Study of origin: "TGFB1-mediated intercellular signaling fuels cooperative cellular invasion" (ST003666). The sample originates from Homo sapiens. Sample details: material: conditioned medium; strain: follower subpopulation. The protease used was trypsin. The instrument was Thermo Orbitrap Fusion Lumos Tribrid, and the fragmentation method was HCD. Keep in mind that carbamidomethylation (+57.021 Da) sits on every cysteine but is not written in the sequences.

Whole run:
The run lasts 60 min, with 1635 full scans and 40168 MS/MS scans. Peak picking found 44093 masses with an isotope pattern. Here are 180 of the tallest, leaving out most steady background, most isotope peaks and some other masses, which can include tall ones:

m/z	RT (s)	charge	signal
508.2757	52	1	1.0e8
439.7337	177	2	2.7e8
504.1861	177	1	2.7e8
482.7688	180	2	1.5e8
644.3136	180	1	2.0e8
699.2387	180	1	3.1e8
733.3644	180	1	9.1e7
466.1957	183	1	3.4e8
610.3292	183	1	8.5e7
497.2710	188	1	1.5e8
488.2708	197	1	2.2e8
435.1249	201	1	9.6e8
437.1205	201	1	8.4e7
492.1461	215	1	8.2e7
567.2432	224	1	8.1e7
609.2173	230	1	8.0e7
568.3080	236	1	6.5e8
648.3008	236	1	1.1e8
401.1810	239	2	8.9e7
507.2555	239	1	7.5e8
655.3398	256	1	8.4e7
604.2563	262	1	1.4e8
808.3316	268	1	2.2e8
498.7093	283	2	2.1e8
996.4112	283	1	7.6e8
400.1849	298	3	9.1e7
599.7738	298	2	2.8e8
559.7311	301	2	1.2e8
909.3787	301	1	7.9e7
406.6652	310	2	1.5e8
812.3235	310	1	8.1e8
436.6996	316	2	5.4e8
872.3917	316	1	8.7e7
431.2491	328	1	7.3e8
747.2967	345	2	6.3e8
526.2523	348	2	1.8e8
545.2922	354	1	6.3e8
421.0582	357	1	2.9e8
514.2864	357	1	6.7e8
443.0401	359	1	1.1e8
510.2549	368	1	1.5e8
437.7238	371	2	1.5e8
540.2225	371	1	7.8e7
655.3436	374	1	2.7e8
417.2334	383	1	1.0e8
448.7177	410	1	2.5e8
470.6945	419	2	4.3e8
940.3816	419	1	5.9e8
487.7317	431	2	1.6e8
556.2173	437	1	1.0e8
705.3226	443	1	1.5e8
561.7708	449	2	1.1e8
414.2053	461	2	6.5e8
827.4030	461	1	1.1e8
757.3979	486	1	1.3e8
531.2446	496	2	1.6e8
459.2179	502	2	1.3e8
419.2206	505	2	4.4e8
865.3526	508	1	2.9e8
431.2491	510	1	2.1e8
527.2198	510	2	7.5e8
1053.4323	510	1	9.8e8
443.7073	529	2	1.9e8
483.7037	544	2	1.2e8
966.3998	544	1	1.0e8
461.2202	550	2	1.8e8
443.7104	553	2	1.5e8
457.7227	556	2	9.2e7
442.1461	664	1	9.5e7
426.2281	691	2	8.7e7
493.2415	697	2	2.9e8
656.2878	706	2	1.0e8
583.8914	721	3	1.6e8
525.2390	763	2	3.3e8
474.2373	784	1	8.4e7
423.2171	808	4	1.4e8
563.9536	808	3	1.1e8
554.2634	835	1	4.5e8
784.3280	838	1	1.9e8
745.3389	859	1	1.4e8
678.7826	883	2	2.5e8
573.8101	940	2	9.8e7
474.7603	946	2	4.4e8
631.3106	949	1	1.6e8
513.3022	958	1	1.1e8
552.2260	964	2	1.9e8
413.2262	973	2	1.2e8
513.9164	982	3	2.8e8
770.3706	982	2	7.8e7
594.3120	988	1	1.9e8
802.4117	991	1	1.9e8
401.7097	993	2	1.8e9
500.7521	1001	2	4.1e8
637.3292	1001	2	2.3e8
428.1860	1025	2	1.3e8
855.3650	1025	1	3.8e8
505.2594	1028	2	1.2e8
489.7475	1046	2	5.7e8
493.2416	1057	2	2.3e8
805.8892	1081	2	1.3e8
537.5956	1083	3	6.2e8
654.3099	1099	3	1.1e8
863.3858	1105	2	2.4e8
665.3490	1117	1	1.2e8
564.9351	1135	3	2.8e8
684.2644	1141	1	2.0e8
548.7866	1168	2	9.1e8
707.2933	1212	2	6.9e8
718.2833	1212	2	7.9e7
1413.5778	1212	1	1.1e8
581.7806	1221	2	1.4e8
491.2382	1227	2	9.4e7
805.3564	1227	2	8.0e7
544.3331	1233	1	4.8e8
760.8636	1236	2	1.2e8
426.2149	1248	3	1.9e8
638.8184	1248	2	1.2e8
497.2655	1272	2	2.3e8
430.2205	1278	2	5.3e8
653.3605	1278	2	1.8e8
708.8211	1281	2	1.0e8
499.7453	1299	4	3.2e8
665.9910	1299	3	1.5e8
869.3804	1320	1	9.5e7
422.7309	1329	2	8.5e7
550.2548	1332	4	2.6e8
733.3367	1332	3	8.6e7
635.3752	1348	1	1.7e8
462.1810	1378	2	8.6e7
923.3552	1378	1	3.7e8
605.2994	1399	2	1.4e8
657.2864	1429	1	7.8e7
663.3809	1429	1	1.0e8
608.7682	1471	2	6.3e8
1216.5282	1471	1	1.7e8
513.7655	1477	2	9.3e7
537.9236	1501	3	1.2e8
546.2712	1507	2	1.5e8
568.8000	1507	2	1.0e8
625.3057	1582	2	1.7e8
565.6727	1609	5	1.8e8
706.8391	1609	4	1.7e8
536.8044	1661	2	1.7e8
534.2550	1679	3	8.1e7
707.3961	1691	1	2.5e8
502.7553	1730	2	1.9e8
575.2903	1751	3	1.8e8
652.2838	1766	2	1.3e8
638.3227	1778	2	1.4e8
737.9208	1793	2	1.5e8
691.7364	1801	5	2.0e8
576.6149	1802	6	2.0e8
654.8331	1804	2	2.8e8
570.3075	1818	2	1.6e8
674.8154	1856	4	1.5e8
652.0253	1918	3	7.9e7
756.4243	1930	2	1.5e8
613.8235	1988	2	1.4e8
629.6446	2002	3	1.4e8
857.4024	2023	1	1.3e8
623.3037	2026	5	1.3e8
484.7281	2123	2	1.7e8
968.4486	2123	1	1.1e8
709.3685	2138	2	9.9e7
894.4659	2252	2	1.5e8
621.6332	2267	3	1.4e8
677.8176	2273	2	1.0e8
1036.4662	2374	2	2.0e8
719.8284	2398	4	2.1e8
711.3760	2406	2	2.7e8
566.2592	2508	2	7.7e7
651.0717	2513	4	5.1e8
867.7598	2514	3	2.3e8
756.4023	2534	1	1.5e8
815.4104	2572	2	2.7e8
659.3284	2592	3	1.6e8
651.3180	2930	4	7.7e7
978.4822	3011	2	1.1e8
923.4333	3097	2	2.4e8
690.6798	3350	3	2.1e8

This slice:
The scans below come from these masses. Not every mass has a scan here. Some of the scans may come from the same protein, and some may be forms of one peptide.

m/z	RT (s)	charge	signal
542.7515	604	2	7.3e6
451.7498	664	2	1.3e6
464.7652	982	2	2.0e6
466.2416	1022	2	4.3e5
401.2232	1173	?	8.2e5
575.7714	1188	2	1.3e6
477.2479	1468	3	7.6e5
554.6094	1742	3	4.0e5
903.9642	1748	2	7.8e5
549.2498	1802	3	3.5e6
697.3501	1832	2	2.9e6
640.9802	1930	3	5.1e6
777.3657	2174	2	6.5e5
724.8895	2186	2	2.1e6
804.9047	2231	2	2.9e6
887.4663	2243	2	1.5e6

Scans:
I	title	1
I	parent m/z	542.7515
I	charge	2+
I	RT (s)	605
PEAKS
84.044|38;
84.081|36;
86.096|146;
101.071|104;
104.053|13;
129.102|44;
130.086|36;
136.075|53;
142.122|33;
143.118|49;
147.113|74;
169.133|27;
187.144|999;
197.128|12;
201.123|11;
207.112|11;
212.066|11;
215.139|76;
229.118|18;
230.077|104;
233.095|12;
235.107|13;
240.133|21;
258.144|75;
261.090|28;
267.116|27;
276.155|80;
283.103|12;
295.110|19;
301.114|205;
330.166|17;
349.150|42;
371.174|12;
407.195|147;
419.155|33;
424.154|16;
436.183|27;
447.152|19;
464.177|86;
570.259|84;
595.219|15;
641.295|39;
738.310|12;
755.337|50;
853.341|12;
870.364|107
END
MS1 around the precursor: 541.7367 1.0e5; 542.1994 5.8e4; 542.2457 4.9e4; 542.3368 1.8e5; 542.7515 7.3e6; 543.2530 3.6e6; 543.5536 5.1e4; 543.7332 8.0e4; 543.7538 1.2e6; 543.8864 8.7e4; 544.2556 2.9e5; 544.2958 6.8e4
Annotation: no assignments
Peptide call: no confident match

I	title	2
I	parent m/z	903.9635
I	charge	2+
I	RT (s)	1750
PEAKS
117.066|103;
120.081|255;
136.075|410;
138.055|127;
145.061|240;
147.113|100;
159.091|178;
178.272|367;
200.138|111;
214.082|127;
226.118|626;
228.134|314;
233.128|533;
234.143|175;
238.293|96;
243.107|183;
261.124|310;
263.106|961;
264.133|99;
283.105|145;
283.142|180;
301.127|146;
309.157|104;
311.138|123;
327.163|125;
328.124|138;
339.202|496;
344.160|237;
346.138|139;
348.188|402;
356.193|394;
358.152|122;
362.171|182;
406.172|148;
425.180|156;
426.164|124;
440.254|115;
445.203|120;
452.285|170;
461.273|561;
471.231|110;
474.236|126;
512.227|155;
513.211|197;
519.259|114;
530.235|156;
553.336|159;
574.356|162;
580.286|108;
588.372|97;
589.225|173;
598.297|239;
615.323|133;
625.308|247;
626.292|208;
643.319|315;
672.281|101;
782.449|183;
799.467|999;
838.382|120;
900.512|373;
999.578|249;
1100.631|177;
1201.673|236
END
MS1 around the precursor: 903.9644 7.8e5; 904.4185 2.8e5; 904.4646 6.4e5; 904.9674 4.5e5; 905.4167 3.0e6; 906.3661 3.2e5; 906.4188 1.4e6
Annotation: 147.113 = y1, 234.143 = y2, 348.188 = y3, 461.273 = y4, 574.356 = y5, 799.467 = y7, 900.512 = y8, 999.578 = y9, 1100.631 = y10, 1201.673 = y11, 145.061 = b2, 346.138 = b4, 782.449 = y7-NH3, 214.082 = b3-H2O, 328.124 = b4-H2O, 425.180 = b5-H2O, 426.164 = b5-NH3, 589.225 = b6-NH3, 117.066 = a2, 339.202 = internal PQI, 344.160 = internal PYT-H2O, 362.171 = internal PYT, 440.254 = internal TPQI, 452.285 = internal PQII, 136.075 = imm. Y
Peptide call: SGSNPYTTVTPQIINSK
How sure: 99%

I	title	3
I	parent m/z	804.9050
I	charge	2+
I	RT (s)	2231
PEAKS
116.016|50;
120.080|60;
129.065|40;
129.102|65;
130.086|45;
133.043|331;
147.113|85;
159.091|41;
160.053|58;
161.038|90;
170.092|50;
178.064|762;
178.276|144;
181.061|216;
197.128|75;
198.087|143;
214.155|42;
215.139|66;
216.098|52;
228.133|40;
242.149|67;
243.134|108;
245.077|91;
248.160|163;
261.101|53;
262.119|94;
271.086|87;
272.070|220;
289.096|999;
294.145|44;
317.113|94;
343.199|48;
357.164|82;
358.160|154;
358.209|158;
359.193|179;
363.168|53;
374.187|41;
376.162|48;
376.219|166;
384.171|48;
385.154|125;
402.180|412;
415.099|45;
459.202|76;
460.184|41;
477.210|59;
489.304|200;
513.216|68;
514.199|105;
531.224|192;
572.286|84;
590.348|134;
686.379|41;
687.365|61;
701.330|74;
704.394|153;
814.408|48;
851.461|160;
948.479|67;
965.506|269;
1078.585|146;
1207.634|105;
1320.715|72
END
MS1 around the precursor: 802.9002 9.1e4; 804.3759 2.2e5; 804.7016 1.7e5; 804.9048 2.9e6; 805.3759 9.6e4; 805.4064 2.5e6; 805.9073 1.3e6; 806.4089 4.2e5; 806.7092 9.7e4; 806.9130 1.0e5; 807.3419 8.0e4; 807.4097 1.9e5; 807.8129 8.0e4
Annotation: 147.113 = y1, 248.160 = y2, 376.219 = y3, 489.304 = y4, 590.348 = y5, 704.394 = y6, 851.461 = y7, 965.506 = y8, 1078.585 = y9, 1207.634 = y10, 1320.715 = y11, 289.096 = b2, 402.180 = b3, 531.224 = b4, 129.102 = y1-H2O, 130.086 = y1-NH3, 358.209 = y3-H2O, 359.193 = y3-NH3, 686.379 = y6-H2O, 687.365 = y6-NH3, 948.479 = y8-NH3, 271.086 = b2-H2O, 272.070 = b2-NH3, 384.171 = b3-H2O, 385.154 = b3-NH3, 513.216 = b4-H2O, 514.199 = b4-NH3, 133.043 = a1, 261.101 = a2, 374.187 = a3, 197.128 = internal TL-H2O, 198.087 = internal NT-H2O, 214.155 = internal QL-CO, 215.139 = internal TL, 216.098 = internal NT, 228.133 = internal IN, 242.149 = internal QL, 243.134 = internal LE, 262.119 = internal NF, 343.199 = internal TLQ, 363.168 = internal FNT, 376.162 = internal NFN, 477.210 = internal NFNT, 120.080 = imm. F
Peptide call: CQLEINFNTLQTK
How sure: 99%

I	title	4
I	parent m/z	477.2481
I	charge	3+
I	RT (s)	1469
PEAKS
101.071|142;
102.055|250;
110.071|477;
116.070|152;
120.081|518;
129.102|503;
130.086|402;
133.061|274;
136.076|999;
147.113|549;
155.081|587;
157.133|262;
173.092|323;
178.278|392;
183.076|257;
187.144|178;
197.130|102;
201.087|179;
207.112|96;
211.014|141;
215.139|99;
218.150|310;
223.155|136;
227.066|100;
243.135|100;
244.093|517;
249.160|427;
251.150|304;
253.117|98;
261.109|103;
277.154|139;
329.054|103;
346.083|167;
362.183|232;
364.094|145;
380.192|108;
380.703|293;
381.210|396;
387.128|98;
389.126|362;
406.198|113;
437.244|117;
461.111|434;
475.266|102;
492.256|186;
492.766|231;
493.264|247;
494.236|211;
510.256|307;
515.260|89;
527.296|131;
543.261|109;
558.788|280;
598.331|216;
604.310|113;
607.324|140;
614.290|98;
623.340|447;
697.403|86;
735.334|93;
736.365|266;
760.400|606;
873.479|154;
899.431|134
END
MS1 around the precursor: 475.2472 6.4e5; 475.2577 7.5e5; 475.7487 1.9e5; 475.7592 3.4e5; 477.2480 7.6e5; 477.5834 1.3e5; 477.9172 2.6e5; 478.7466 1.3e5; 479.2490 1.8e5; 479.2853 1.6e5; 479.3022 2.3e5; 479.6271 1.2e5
Annotation: 147.113 = y1, 218.150 = y2, 381.210 = y3, 510.256 = y4, 623.340 = y5, 760.400 = y6, 380.703 = y6++, 873.479 = y7, 437.244 = y7++, 558.788 = y9++, 201.087 = b2, 129.102 = y1-H2O, 130.086 = y1-NH3, 492.766 = y8-NH3++, 183.076 = b2-H2O, 102.055 = a1, 173.092 = a2, 215.139 = internal LE-CO, 223.155 = internal LH-CO, 243.135 = internal LE, 244.093 = internal DQ, 251.150 = internal LH, 362.183 = internal HLE-H2O, 380.192 = internal HLE, 406.198 = internal LEY, 494.236 = internal DQLH, 101.071 = imm. Q, 110.071 = imm. H, 136.076 = imm. Y, 493.264 = y8-NH3++ M+1
Peptide call: EAIDQLHLEYAK
How sure: 99%

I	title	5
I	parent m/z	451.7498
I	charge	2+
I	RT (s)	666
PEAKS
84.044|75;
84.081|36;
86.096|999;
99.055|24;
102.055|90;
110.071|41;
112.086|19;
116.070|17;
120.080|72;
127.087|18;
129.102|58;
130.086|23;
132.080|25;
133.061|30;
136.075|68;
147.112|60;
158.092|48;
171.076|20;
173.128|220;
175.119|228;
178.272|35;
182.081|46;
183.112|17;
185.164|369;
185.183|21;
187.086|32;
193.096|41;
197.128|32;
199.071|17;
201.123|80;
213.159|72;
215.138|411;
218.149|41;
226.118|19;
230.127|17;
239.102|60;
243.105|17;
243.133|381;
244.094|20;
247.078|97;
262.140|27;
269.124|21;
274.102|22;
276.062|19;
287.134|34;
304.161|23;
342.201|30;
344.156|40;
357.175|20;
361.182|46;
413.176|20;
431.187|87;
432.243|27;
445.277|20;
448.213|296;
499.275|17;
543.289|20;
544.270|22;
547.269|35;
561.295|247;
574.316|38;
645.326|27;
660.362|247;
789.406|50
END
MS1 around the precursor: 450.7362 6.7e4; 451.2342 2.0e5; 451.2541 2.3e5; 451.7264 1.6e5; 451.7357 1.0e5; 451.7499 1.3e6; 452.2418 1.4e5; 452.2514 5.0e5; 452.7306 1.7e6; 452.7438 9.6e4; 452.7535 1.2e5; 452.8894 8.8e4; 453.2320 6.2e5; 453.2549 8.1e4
Annotation: 175.119 = y1, 304.161 = y2, 361.182 = y3, 448.213 = y4, 561.295 = y5, 660.362 = y6, 789.406 = y7, 243.133 = b2, 342.201 = b3, 158.092 = y1-NH3, 287.134 = y2-NH3, 344.156 = y3-NH3, 431.187 = y4-NH3, 543.289 = y5-H2O, 544.270 = y5-NH3, 215.138 = a2, 173.128 = internal IS-CO, 183.112 = internal IS-H2O, 185.164 = internal VI-CO, 201.123 = internal IS, 213.159 = internal VI, 274.102 = internal SGE, 84.044 = imm. E-H2O, 86.096 = imm. L/I, 102.055 = imm. E, 112.086 = imm. R-NH3
Peptide call: LEVISGER
How sure: 85%
Lower-ranked matches: LEVLSGER (10%)
Mass alone cannot separate the I and L versions.

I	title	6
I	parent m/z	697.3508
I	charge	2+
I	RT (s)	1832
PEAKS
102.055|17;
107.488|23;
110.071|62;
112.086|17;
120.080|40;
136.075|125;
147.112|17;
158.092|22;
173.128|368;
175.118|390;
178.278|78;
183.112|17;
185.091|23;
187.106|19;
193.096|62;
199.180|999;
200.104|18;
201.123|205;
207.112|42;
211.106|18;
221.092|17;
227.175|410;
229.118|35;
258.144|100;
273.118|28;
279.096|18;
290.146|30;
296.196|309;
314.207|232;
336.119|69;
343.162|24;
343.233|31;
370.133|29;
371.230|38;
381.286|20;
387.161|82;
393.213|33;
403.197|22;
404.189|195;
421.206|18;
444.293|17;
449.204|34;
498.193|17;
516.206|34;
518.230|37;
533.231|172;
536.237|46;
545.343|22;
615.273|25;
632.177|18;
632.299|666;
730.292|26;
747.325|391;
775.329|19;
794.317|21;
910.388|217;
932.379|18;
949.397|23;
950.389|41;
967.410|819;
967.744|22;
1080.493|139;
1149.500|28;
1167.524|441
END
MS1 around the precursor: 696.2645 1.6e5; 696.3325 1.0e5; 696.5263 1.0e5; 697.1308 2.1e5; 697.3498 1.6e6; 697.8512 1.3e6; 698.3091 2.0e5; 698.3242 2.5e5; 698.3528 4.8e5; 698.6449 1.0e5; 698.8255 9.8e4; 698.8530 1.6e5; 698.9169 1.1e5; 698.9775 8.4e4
Annotation: 175.118 = y1, 290.146 = y2, 404.189 = y3, 533.231 = y4, 632.299 = y5, 747.325 = y6, 910.388 = y7, 967.410 = y8, 1080.493 = y9, 1167.524 = y10, 227.175 = b2, 314.207 = b3, 158.092 = y1-NH3, 273.118 = y2-NH3, 387.161 = y3-NH3, 516.206 = y4-NH3, 615.273 = y5-NH3, 730.292 = y6-NH3, 949.397 = y8-H2O, 950.389 = y8-NH3, 296.196 = b3-H2O, 199.180 = a2, 173.128 = internal IS-CO, 183.112 = internal IS-H2O, 193.096 = internal GY-CO, 201.123 = internal IS, 211.106 = internal VE-H2O, 221.092 = internal GY, 229.118 = internal VE, 258.144 = internal SLG, 279.096 = internal YD, 336.119 = internal GYD, 343.162 = internal VEN, 371.230 = internal ISLG, 421.206 = internal SLGY, 449.204 = internal LGYD, 102.055 = imm. E, 112.086 = imm. R-NH3, 136.075 = imm. Y
Peptide call: LISLGYDVENDR
How sure: 99%

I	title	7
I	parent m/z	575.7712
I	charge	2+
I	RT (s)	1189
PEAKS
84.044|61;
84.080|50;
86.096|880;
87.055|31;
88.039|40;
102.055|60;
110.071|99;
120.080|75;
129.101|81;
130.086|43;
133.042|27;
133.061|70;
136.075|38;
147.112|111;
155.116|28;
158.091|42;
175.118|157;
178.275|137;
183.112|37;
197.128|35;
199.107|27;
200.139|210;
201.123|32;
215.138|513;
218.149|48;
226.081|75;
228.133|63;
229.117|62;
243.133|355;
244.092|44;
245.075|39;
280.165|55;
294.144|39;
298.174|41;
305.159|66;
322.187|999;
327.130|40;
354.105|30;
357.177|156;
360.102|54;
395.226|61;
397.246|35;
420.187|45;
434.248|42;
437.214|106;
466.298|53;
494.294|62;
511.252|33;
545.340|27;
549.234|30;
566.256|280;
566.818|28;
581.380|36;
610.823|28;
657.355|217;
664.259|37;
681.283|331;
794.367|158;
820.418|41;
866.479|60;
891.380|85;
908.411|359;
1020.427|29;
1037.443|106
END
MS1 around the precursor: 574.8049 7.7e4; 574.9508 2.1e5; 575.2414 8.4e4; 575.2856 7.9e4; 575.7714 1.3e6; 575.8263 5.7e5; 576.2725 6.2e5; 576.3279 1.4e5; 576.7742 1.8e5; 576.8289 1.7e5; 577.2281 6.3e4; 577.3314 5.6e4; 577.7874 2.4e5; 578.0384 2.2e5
Annotation: 175.118 = y1, 322.187 = y2, 437.214 = y3, 566.256 = y4, 681.283 = y5, 794.367 = y6, 908.411 = y7, 1037.443 = y8, 243.133 = b2, 357.177 = b3, 158.091 = y1-NH3, 305.159 = y2-NH3, 420.187 = y3-NH3, 549.234 = y4-NH3, 664.259 = y5-NH3, 891.380 = y7-NH3, 1020.427 = y8-NH3, 215.138 = a2, 200.139 = internal NI-CO, 201.123 = internal ID-CO, 226.081 = internal EN-H2O, 228.133 = internal NI, 229.117 = internal ID, 244.092 = internal EN, 245.075 = internal DE, 360.102 = internal DED, 84.044 = imm. E-H2O, 86.096 = imm. L/I, 87.055 = imm. N, 88.039 = imm. D, 102.055 = imm. E, 120.080 = imm. F
Peptide call: IENIDEDFR
How sure: 99%

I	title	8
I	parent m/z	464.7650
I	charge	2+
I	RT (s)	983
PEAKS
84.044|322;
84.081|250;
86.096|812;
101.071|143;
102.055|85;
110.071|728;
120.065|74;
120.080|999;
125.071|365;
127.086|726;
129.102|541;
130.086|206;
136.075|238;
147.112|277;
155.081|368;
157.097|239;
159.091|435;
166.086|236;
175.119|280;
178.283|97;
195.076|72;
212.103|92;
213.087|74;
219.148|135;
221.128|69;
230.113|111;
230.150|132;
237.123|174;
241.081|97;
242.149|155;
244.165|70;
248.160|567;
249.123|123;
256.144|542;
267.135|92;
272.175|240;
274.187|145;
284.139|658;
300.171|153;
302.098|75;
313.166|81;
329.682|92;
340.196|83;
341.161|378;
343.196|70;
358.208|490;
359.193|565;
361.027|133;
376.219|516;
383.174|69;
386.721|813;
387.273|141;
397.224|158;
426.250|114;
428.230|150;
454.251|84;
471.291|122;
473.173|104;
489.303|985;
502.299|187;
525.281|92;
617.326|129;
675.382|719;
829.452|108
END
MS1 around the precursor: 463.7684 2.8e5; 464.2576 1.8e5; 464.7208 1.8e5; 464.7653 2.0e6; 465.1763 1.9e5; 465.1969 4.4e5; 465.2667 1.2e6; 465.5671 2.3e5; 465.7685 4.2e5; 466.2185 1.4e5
Annotation: 147.112 = y1, 248.160 = y2, 376.219 = y3, 489.303 = y4, 675.382 = y5, 386.721 = y6++, 829.452 = y7, 157.097 = b2, 130.086 = y1-NH3, 230.150 = y2-H2O, 358.208 = y3-H2O, 359.193 = y3-NH3, 471.291 = y4-H2O, 329.682 = y5-NH3++, 129.102 = a2, 127.086 = internal GP-CO, 155.081 = internal GP, 212.103 = internal QT-H2O, 230.113 = internal QT, 242.149 = internal IQ, 256.144 = internal PW-CO, 272.175 = internal WI-CO, 284.139 = internal PW, 300.171 = internal WI, 341.161 = internal GPW, 343.196 = internal IQT, 397.224 = internal PWI, 428.230 = internal WIQ, 525.281 = internal PWIQ, 84.044 = imm. Q-NH3, 84.081 = imm. K-NH3, 86.096 = imm. L/I, 101.071 = imm. Q, 159.091 = imm. W
Peptide call: VGPWIQTK
How sure: 99%

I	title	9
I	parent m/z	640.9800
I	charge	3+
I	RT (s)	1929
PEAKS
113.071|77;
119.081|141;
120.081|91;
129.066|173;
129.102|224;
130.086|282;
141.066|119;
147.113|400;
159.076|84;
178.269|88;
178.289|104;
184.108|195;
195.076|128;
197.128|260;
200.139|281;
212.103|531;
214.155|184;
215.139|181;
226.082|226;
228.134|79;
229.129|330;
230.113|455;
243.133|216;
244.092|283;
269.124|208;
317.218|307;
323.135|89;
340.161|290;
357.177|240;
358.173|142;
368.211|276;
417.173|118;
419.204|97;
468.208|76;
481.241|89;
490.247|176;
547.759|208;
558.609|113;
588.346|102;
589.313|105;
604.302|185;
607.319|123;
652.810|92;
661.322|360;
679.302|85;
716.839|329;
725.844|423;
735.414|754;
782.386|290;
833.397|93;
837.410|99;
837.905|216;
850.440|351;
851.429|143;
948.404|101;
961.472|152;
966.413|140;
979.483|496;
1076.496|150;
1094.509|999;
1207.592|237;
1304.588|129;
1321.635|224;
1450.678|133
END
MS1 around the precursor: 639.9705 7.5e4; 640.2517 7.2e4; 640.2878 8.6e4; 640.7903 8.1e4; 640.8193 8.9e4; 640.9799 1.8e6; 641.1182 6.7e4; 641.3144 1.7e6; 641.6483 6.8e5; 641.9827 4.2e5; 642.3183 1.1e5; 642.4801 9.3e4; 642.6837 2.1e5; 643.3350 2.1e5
Annotation: 147.113 = y1, 317.218 = y3, 588.346 = y5, 735.414 = y6, 368.211 = y6++, 850.440 = y7, 979.483 = y8, 490.247 = y8++, 1094.509 = y9, 547.759 = y9++, 1207.592 = y10, 604.302 = y10++, 1321.635 = y11, 661.322 = y11++, 1450.678 = y12, 725.844 = y12++, 782.386 = y13++, 129.066 = b2, 230.113 = b3, 358.173 = b4, 129.102 = y1-H2O, 130.086 = y1-NH3, 961.472 = y8-H2O, 481.241 = y8-H2O++, 1076.496 = y9-H2O, 652.810 = y11-NH3++, 716.839 = y12-H2O++, 837.410 = y14-H2O++, 837.905 = y14-NH3++, 212.103 = b3-H2O, 340.161 = b4-H2O, 141.066 = internal GT-H2O, 159.076 = internal GT, 200.139 = internal NI-CO, 215.139 = internal IE-CO, 226.082 = internal EN-H2O, 228.134 = internal NI, 243.133 = internal IE, 244.092 = internal EN, 357.177 = internal IEN, 419.204 = internal DFR, 120.081 = imm. F
Peptide call: AGTQIENIDEDFRDGLK
How sure: 99%

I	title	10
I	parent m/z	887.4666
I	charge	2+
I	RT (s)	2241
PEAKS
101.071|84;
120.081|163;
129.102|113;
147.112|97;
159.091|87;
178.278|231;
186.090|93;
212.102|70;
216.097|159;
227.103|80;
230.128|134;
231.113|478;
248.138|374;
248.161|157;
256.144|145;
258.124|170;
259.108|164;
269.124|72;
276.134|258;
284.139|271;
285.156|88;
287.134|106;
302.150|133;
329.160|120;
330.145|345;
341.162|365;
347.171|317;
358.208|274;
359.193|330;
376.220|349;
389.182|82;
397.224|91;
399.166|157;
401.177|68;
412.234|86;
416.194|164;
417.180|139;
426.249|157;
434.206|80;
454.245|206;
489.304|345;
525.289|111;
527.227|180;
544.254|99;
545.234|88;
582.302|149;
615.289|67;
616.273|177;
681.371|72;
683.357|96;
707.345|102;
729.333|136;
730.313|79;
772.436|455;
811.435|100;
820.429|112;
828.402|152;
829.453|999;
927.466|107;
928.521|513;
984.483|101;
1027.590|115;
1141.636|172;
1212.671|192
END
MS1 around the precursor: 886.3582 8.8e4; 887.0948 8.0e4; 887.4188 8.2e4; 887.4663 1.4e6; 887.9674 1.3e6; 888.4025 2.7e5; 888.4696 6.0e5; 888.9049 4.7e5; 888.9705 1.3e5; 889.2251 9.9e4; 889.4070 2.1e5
Compared with scan 8, this peptide measures about 845.40 Da heavier. Recurring here: scan 8's y1, y2, y3, y4 and y7.
Annotation: 147.112 = y1, 248.161 = y2, 376.220 = y3, 489.304 = y4, 772.436 = y6, 829.453 = y7, 928.521 = y8, 1027.590 = y9, 1141.636 = y10, 1212.671 = y11, 276.134 = b2, 347.171 = b3, 434.206 = b4, 129.102 = y1-H2O, 358.208 = y3-H2O, 359.193 = y3-NH3, 811.435 = y7-H2O, 258.124 = b2-H2O, 259.108 = b2-NH3, 329.160 = b3-H2O, 330.145 = b3-NH3, 416.194 = b4-H2O, 417.180 = b4-NH3, 544.254 = b5-H2O, 545.234 = b5-NH3, 615.289 = b6-H2O, 616.273 = b6-NH3, 729.333 = b7-H2O, 730.313 = b7-NH3, 828.402 = b8-H2O, 927.466 = b9-H2O, 984.483 = b10-H2O, 101.071 = a1, 248.138 = a2, 216.097 = internal SQ, 256.144 = internal PW-CO, 269.124 = internal ASQ-H2O, 284.139 = internal PW, 285.156 = internal ANV, 287.134 = internal ASQ, 341.162 = internal GPW, 397.224 = internal PWI, 401.177 = internal SQAN, 454.245 = internal GPWI, 120.081 = imm. F, 159.091 = imm. W
Peptide call: QFASQANVVGPWIQTK
How sure: 99%

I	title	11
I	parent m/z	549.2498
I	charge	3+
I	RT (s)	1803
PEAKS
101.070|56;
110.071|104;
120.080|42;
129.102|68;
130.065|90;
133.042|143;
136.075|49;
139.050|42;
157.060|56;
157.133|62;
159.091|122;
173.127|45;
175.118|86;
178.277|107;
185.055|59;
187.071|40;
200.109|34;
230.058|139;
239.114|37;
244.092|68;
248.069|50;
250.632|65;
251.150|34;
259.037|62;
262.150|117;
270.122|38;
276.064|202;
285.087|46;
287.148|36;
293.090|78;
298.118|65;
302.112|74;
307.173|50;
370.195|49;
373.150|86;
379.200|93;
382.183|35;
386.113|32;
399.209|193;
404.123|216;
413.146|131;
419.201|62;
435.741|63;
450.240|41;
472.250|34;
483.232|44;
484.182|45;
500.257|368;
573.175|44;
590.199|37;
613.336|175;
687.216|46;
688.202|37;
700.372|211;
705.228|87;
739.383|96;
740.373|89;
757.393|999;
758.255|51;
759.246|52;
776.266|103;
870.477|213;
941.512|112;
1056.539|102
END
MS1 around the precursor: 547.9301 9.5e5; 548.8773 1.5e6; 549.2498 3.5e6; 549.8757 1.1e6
Annotation: 175.118 = y1, 262.150 = y2, 399.209 = y3, 200.109 = y3++, 500.257 = y4, 250.632 = y4++, 613.336 = y5, 307.173 = y5++, 700.372 = y6, 757.393 = y7, 379.200 = y7++, 870.477 = y8, 435.741 = y8++, 941.512 = y9, 1056.539 = y10, 276.064 = b2, 404.123 = b3, 590.199 = b4, 705.228 = b5, 776.266 = b6, 382.183 = y3-NH3, 483.232 = y4-NH3, 739.383 = y7-H2O, 740.373 = y7-NH3, 370.195 = y7-H2O++, 386.113 = b3-H2O, 573.175 = b4-NH3, 687.216 = b5-H2O, 688.202 = b5-NH3, 758.255 = b6-H2O, 759.246 = b6-NH3, 133.042 = a1, 248.069 = a2, 187.071 = internal DA, 239.114 = internal TH, 244.092 = internal DQ, 302.112 = internal WD, 373.150 = internal WDA, 101.070 = imm. Q, 110.071 = imm. H, 159.091 = imm. W
Peptide call: CDQWDALGSLTHSR
How sure: 99%

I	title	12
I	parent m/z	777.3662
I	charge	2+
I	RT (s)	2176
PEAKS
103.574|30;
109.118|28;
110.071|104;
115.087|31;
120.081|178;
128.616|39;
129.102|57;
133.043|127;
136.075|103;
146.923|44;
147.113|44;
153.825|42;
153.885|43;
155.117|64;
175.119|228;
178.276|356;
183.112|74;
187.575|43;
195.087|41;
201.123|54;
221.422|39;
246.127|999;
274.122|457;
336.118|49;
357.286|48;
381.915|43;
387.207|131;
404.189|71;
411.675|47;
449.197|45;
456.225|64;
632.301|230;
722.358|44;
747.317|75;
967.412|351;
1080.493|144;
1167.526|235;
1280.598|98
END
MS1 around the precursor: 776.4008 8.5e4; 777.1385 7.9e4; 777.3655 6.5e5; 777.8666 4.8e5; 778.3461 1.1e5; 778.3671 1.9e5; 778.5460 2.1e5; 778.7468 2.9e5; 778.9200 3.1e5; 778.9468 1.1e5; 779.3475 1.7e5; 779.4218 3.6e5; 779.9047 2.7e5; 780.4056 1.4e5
Compared with scan 6, the neutral mass is about 160.03 Da heavier. Recurring here: scan 6's y1, y3, y5, y8, y9 and y10. Moved by the same mass: that scan's b2 to 387.207 (b3 here).
Annotation: 175.119 = y1, 404.189 = y3, 632.301 = y5, 967.412 = y8, 1080.493 = y9, 1167.526 = y10, 1280.598 = y11, 274.122 = b2, 387.207 = b3, 456.225 = b4-H2O, 133.043 = a1, 246.127 = a2, 183.112 = internal IS-H2O, 201.123 = internal IS, 336.118 = internal GYD, 136.075 = imm. Y
Peptide call: CLISLGYDVENDR
How sure: 99%

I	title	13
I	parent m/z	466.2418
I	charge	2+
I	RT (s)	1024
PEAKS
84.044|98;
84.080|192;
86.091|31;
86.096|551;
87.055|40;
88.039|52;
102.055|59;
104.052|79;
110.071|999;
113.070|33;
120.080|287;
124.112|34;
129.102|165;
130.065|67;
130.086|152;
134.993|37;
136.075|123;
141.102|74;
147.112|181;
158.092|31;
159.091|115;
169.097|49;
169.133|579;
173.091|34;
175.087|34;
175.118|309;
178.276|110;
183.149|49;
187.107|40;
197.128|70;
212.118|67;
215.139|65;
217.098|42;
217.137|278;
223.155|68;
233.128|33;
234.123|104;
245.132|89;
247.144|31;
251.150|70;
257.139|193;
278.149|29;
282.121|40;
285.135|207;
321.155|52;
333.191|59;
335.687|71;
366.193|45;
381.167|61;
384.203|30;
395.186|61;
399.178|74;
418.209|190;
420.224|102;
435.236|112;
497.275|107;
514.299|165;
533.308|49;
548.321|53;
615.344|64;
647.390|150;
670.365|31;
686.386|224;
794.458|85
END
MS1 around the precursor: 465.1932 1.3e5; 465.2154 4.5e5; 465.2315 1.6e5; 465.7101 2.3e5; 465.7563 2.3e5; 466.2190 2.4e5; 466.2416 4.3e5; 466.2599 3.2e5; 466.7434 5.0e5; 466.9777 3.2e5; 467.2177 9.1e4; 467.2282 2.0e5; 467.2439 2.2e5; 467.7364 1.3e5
Annotation: 147.112 = y1, 333.191 = y2, 420.224 = y3, 533.308 = y4, 670.365 = y5, 335.687 = y5++, 399.178 = b3, 129.102 = y1-H2O, 130.086 = y1-NH3, 381.167 = b3-H2O, 87.055 = a1, 234.123 = a2, 84.080 = imm. K-NH3, 86.096 = imm. L/I, 110.071 = imm. H, 120.080 = imm. F, 159.091 = imm. W
Peptide call: NFHISWK
How sure: 75%
Lower-ranked matches: anything else (25%)

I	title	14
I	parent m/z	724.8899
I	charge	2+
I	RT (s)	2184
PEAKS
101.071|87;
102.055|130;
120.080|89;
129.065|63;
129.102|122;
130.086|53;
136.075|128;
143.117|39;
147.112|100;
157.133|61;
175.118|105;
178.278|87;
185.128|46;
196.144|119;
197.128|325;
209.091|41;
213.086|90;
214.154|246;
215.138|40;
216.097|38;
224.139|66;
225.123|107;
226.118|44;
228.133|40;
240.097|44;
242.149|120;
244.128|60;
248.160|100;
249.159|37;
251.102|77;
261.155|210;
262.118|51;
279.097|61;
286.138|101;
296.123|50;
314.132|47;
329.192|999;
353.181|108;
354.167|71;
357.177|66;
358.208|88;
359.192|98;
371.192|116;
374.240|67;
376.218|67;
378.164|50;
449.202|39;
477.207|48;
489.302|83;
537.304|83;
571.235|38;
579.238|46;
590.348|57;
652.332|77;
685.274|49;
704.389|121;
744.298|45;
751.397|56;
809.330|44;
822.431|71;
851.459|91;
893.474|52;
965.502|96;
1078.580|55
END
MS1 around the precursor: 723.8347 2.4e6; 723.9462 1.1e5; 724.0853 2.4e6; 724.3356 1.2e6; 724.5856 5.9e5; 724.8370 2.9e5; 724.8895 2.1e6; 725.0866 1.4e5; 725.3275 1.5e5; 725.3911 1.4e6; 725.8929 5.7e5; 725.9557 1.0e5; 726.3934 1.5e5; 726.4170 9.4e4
Compared with scan 3, the neutral mass is about 160.03 Da lighter. The peaks in common include that scan's y2, y3, y4, y5, y6, y7, y8 and y9. Moved by the same mass: scan 3's b3 to 242.149 (b2 here), b4 to 371.192 (b3 here).
Annotation: 147.112 = y1, 248.160 = y2, 376.218 = y3, 489.302 = y4, 590.348 = y5, 704.389 = y6, 851.459 = y7, 965.502 = y8, 1078.580 = y9, 242.149 = b2, 371.192 = b3, 129.102 = y1-H2O, 130.086 = y1-NH3, 358.208 = y3-H2O, 359.192 = y3-NH3, 224.139 = b2-H2O, 225.123 = b2-NH3, 353.181 = b3-H2O, 354.167 = b3-NH3, 101.071 = a1, 214.154 = a2, 357.177 = internal EIN, 477.207 = internal NFNT, 102.055 = imm. E, 120.080 = imm. F
Peptide call: QLEINFNTLQTK
How sure: 99%

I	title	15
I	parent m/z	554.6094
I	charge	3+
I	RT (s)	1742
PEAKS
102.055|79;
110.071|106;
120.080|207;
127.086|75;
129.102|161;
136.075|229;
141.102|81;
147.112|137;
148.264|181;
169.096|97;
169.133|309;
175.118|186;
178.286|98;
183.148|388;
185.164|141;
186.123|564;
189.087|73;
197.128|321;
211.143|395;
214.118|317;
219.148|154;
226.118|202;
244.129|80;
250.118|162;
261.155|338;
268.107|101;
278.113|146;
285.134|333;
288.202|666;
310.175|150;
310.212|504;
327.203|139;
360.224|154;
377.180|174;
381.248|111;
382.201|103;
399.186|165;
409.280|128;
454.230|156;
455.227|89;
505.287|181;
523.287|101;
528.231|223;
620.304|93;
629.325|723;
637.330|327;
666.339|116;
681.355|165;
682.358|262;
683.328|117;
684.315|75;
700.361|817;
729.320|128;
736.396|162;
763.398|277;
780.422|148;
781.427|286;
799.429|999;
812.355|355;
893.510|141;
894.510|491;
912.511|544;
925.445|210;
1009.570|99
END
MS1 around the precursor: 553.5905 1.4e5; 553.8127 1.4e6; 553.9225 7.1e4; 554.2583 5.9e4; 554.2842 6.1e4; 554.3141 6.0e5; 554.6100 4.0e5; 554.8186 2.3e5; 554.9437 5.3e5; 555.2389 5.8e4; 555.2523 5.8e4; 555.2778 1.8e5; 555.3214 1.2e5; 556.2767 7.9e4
Annotation: 147.112 = y1, 310.175 = y2, 666.339 = y6, 763.398 = y7, 382.201 = y7++, 169.096 = b2, 729.320 = b7, 129.102 = y1-H2O, 141.102 = a2, 136.075 = imm. Y
Peptide call: APYQGPDAVPGALDYK
How sure: 80%
Lower-ranked matches: anything else (20%)

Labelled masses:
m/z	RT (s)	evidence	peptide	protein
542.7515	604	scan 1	unknown	-
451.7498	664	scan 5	LEVISGER	ACTN4 (or a close relative)
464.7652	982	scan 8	VGPWIQTK	ACTN4
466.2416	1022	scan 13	NFHISWK (uncertain)	ACTN4 (or a close relative), if the peptide is right
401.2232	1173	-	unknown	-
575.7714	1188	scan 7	IENIDEDFR	ACTN4
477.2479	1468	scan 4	EAIDQLHLEYAK	ACTN4
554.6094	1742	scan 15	APYQGPDAVPGALDYK (uncertain)	ACTN4, if the peptide is right
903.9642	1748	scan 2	SGSNPYTTVTPQIINSK	ACTN4
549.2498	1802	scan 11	CDQWDALGSLTHSR	ACTN4
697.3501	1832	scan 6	LISLGYDVENDR	ACTN4
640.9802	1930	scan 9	AGTQIENIDEDFRDGLK	ACTN4
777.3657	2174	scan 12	CLISLGYDVENDR	ACTN4
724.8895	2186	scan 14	QLEINFNTLQTK	ACTN4 (or a close relative)
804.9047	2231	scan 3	CQLEINFNTLQTK	ACTN4 (or a close relative)
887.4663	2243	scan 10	QFASQANVVGPWIQTK	ACTN4

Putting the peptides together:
- Scans 2, 3, 4, 5, 6, 7, 8, 9, 10, 11, 12 and 14: 12 peptides of Alpha-actinin-4 (ACTN4, O43707). These scans cover residues 67-83, 88-95, 351-363, 499-512, 524-535, 606-622, 653-668 and 793-805 of its 911 residues. 3 of the peptides could also come from a close relative. Scans 13 and 15 may belong here too.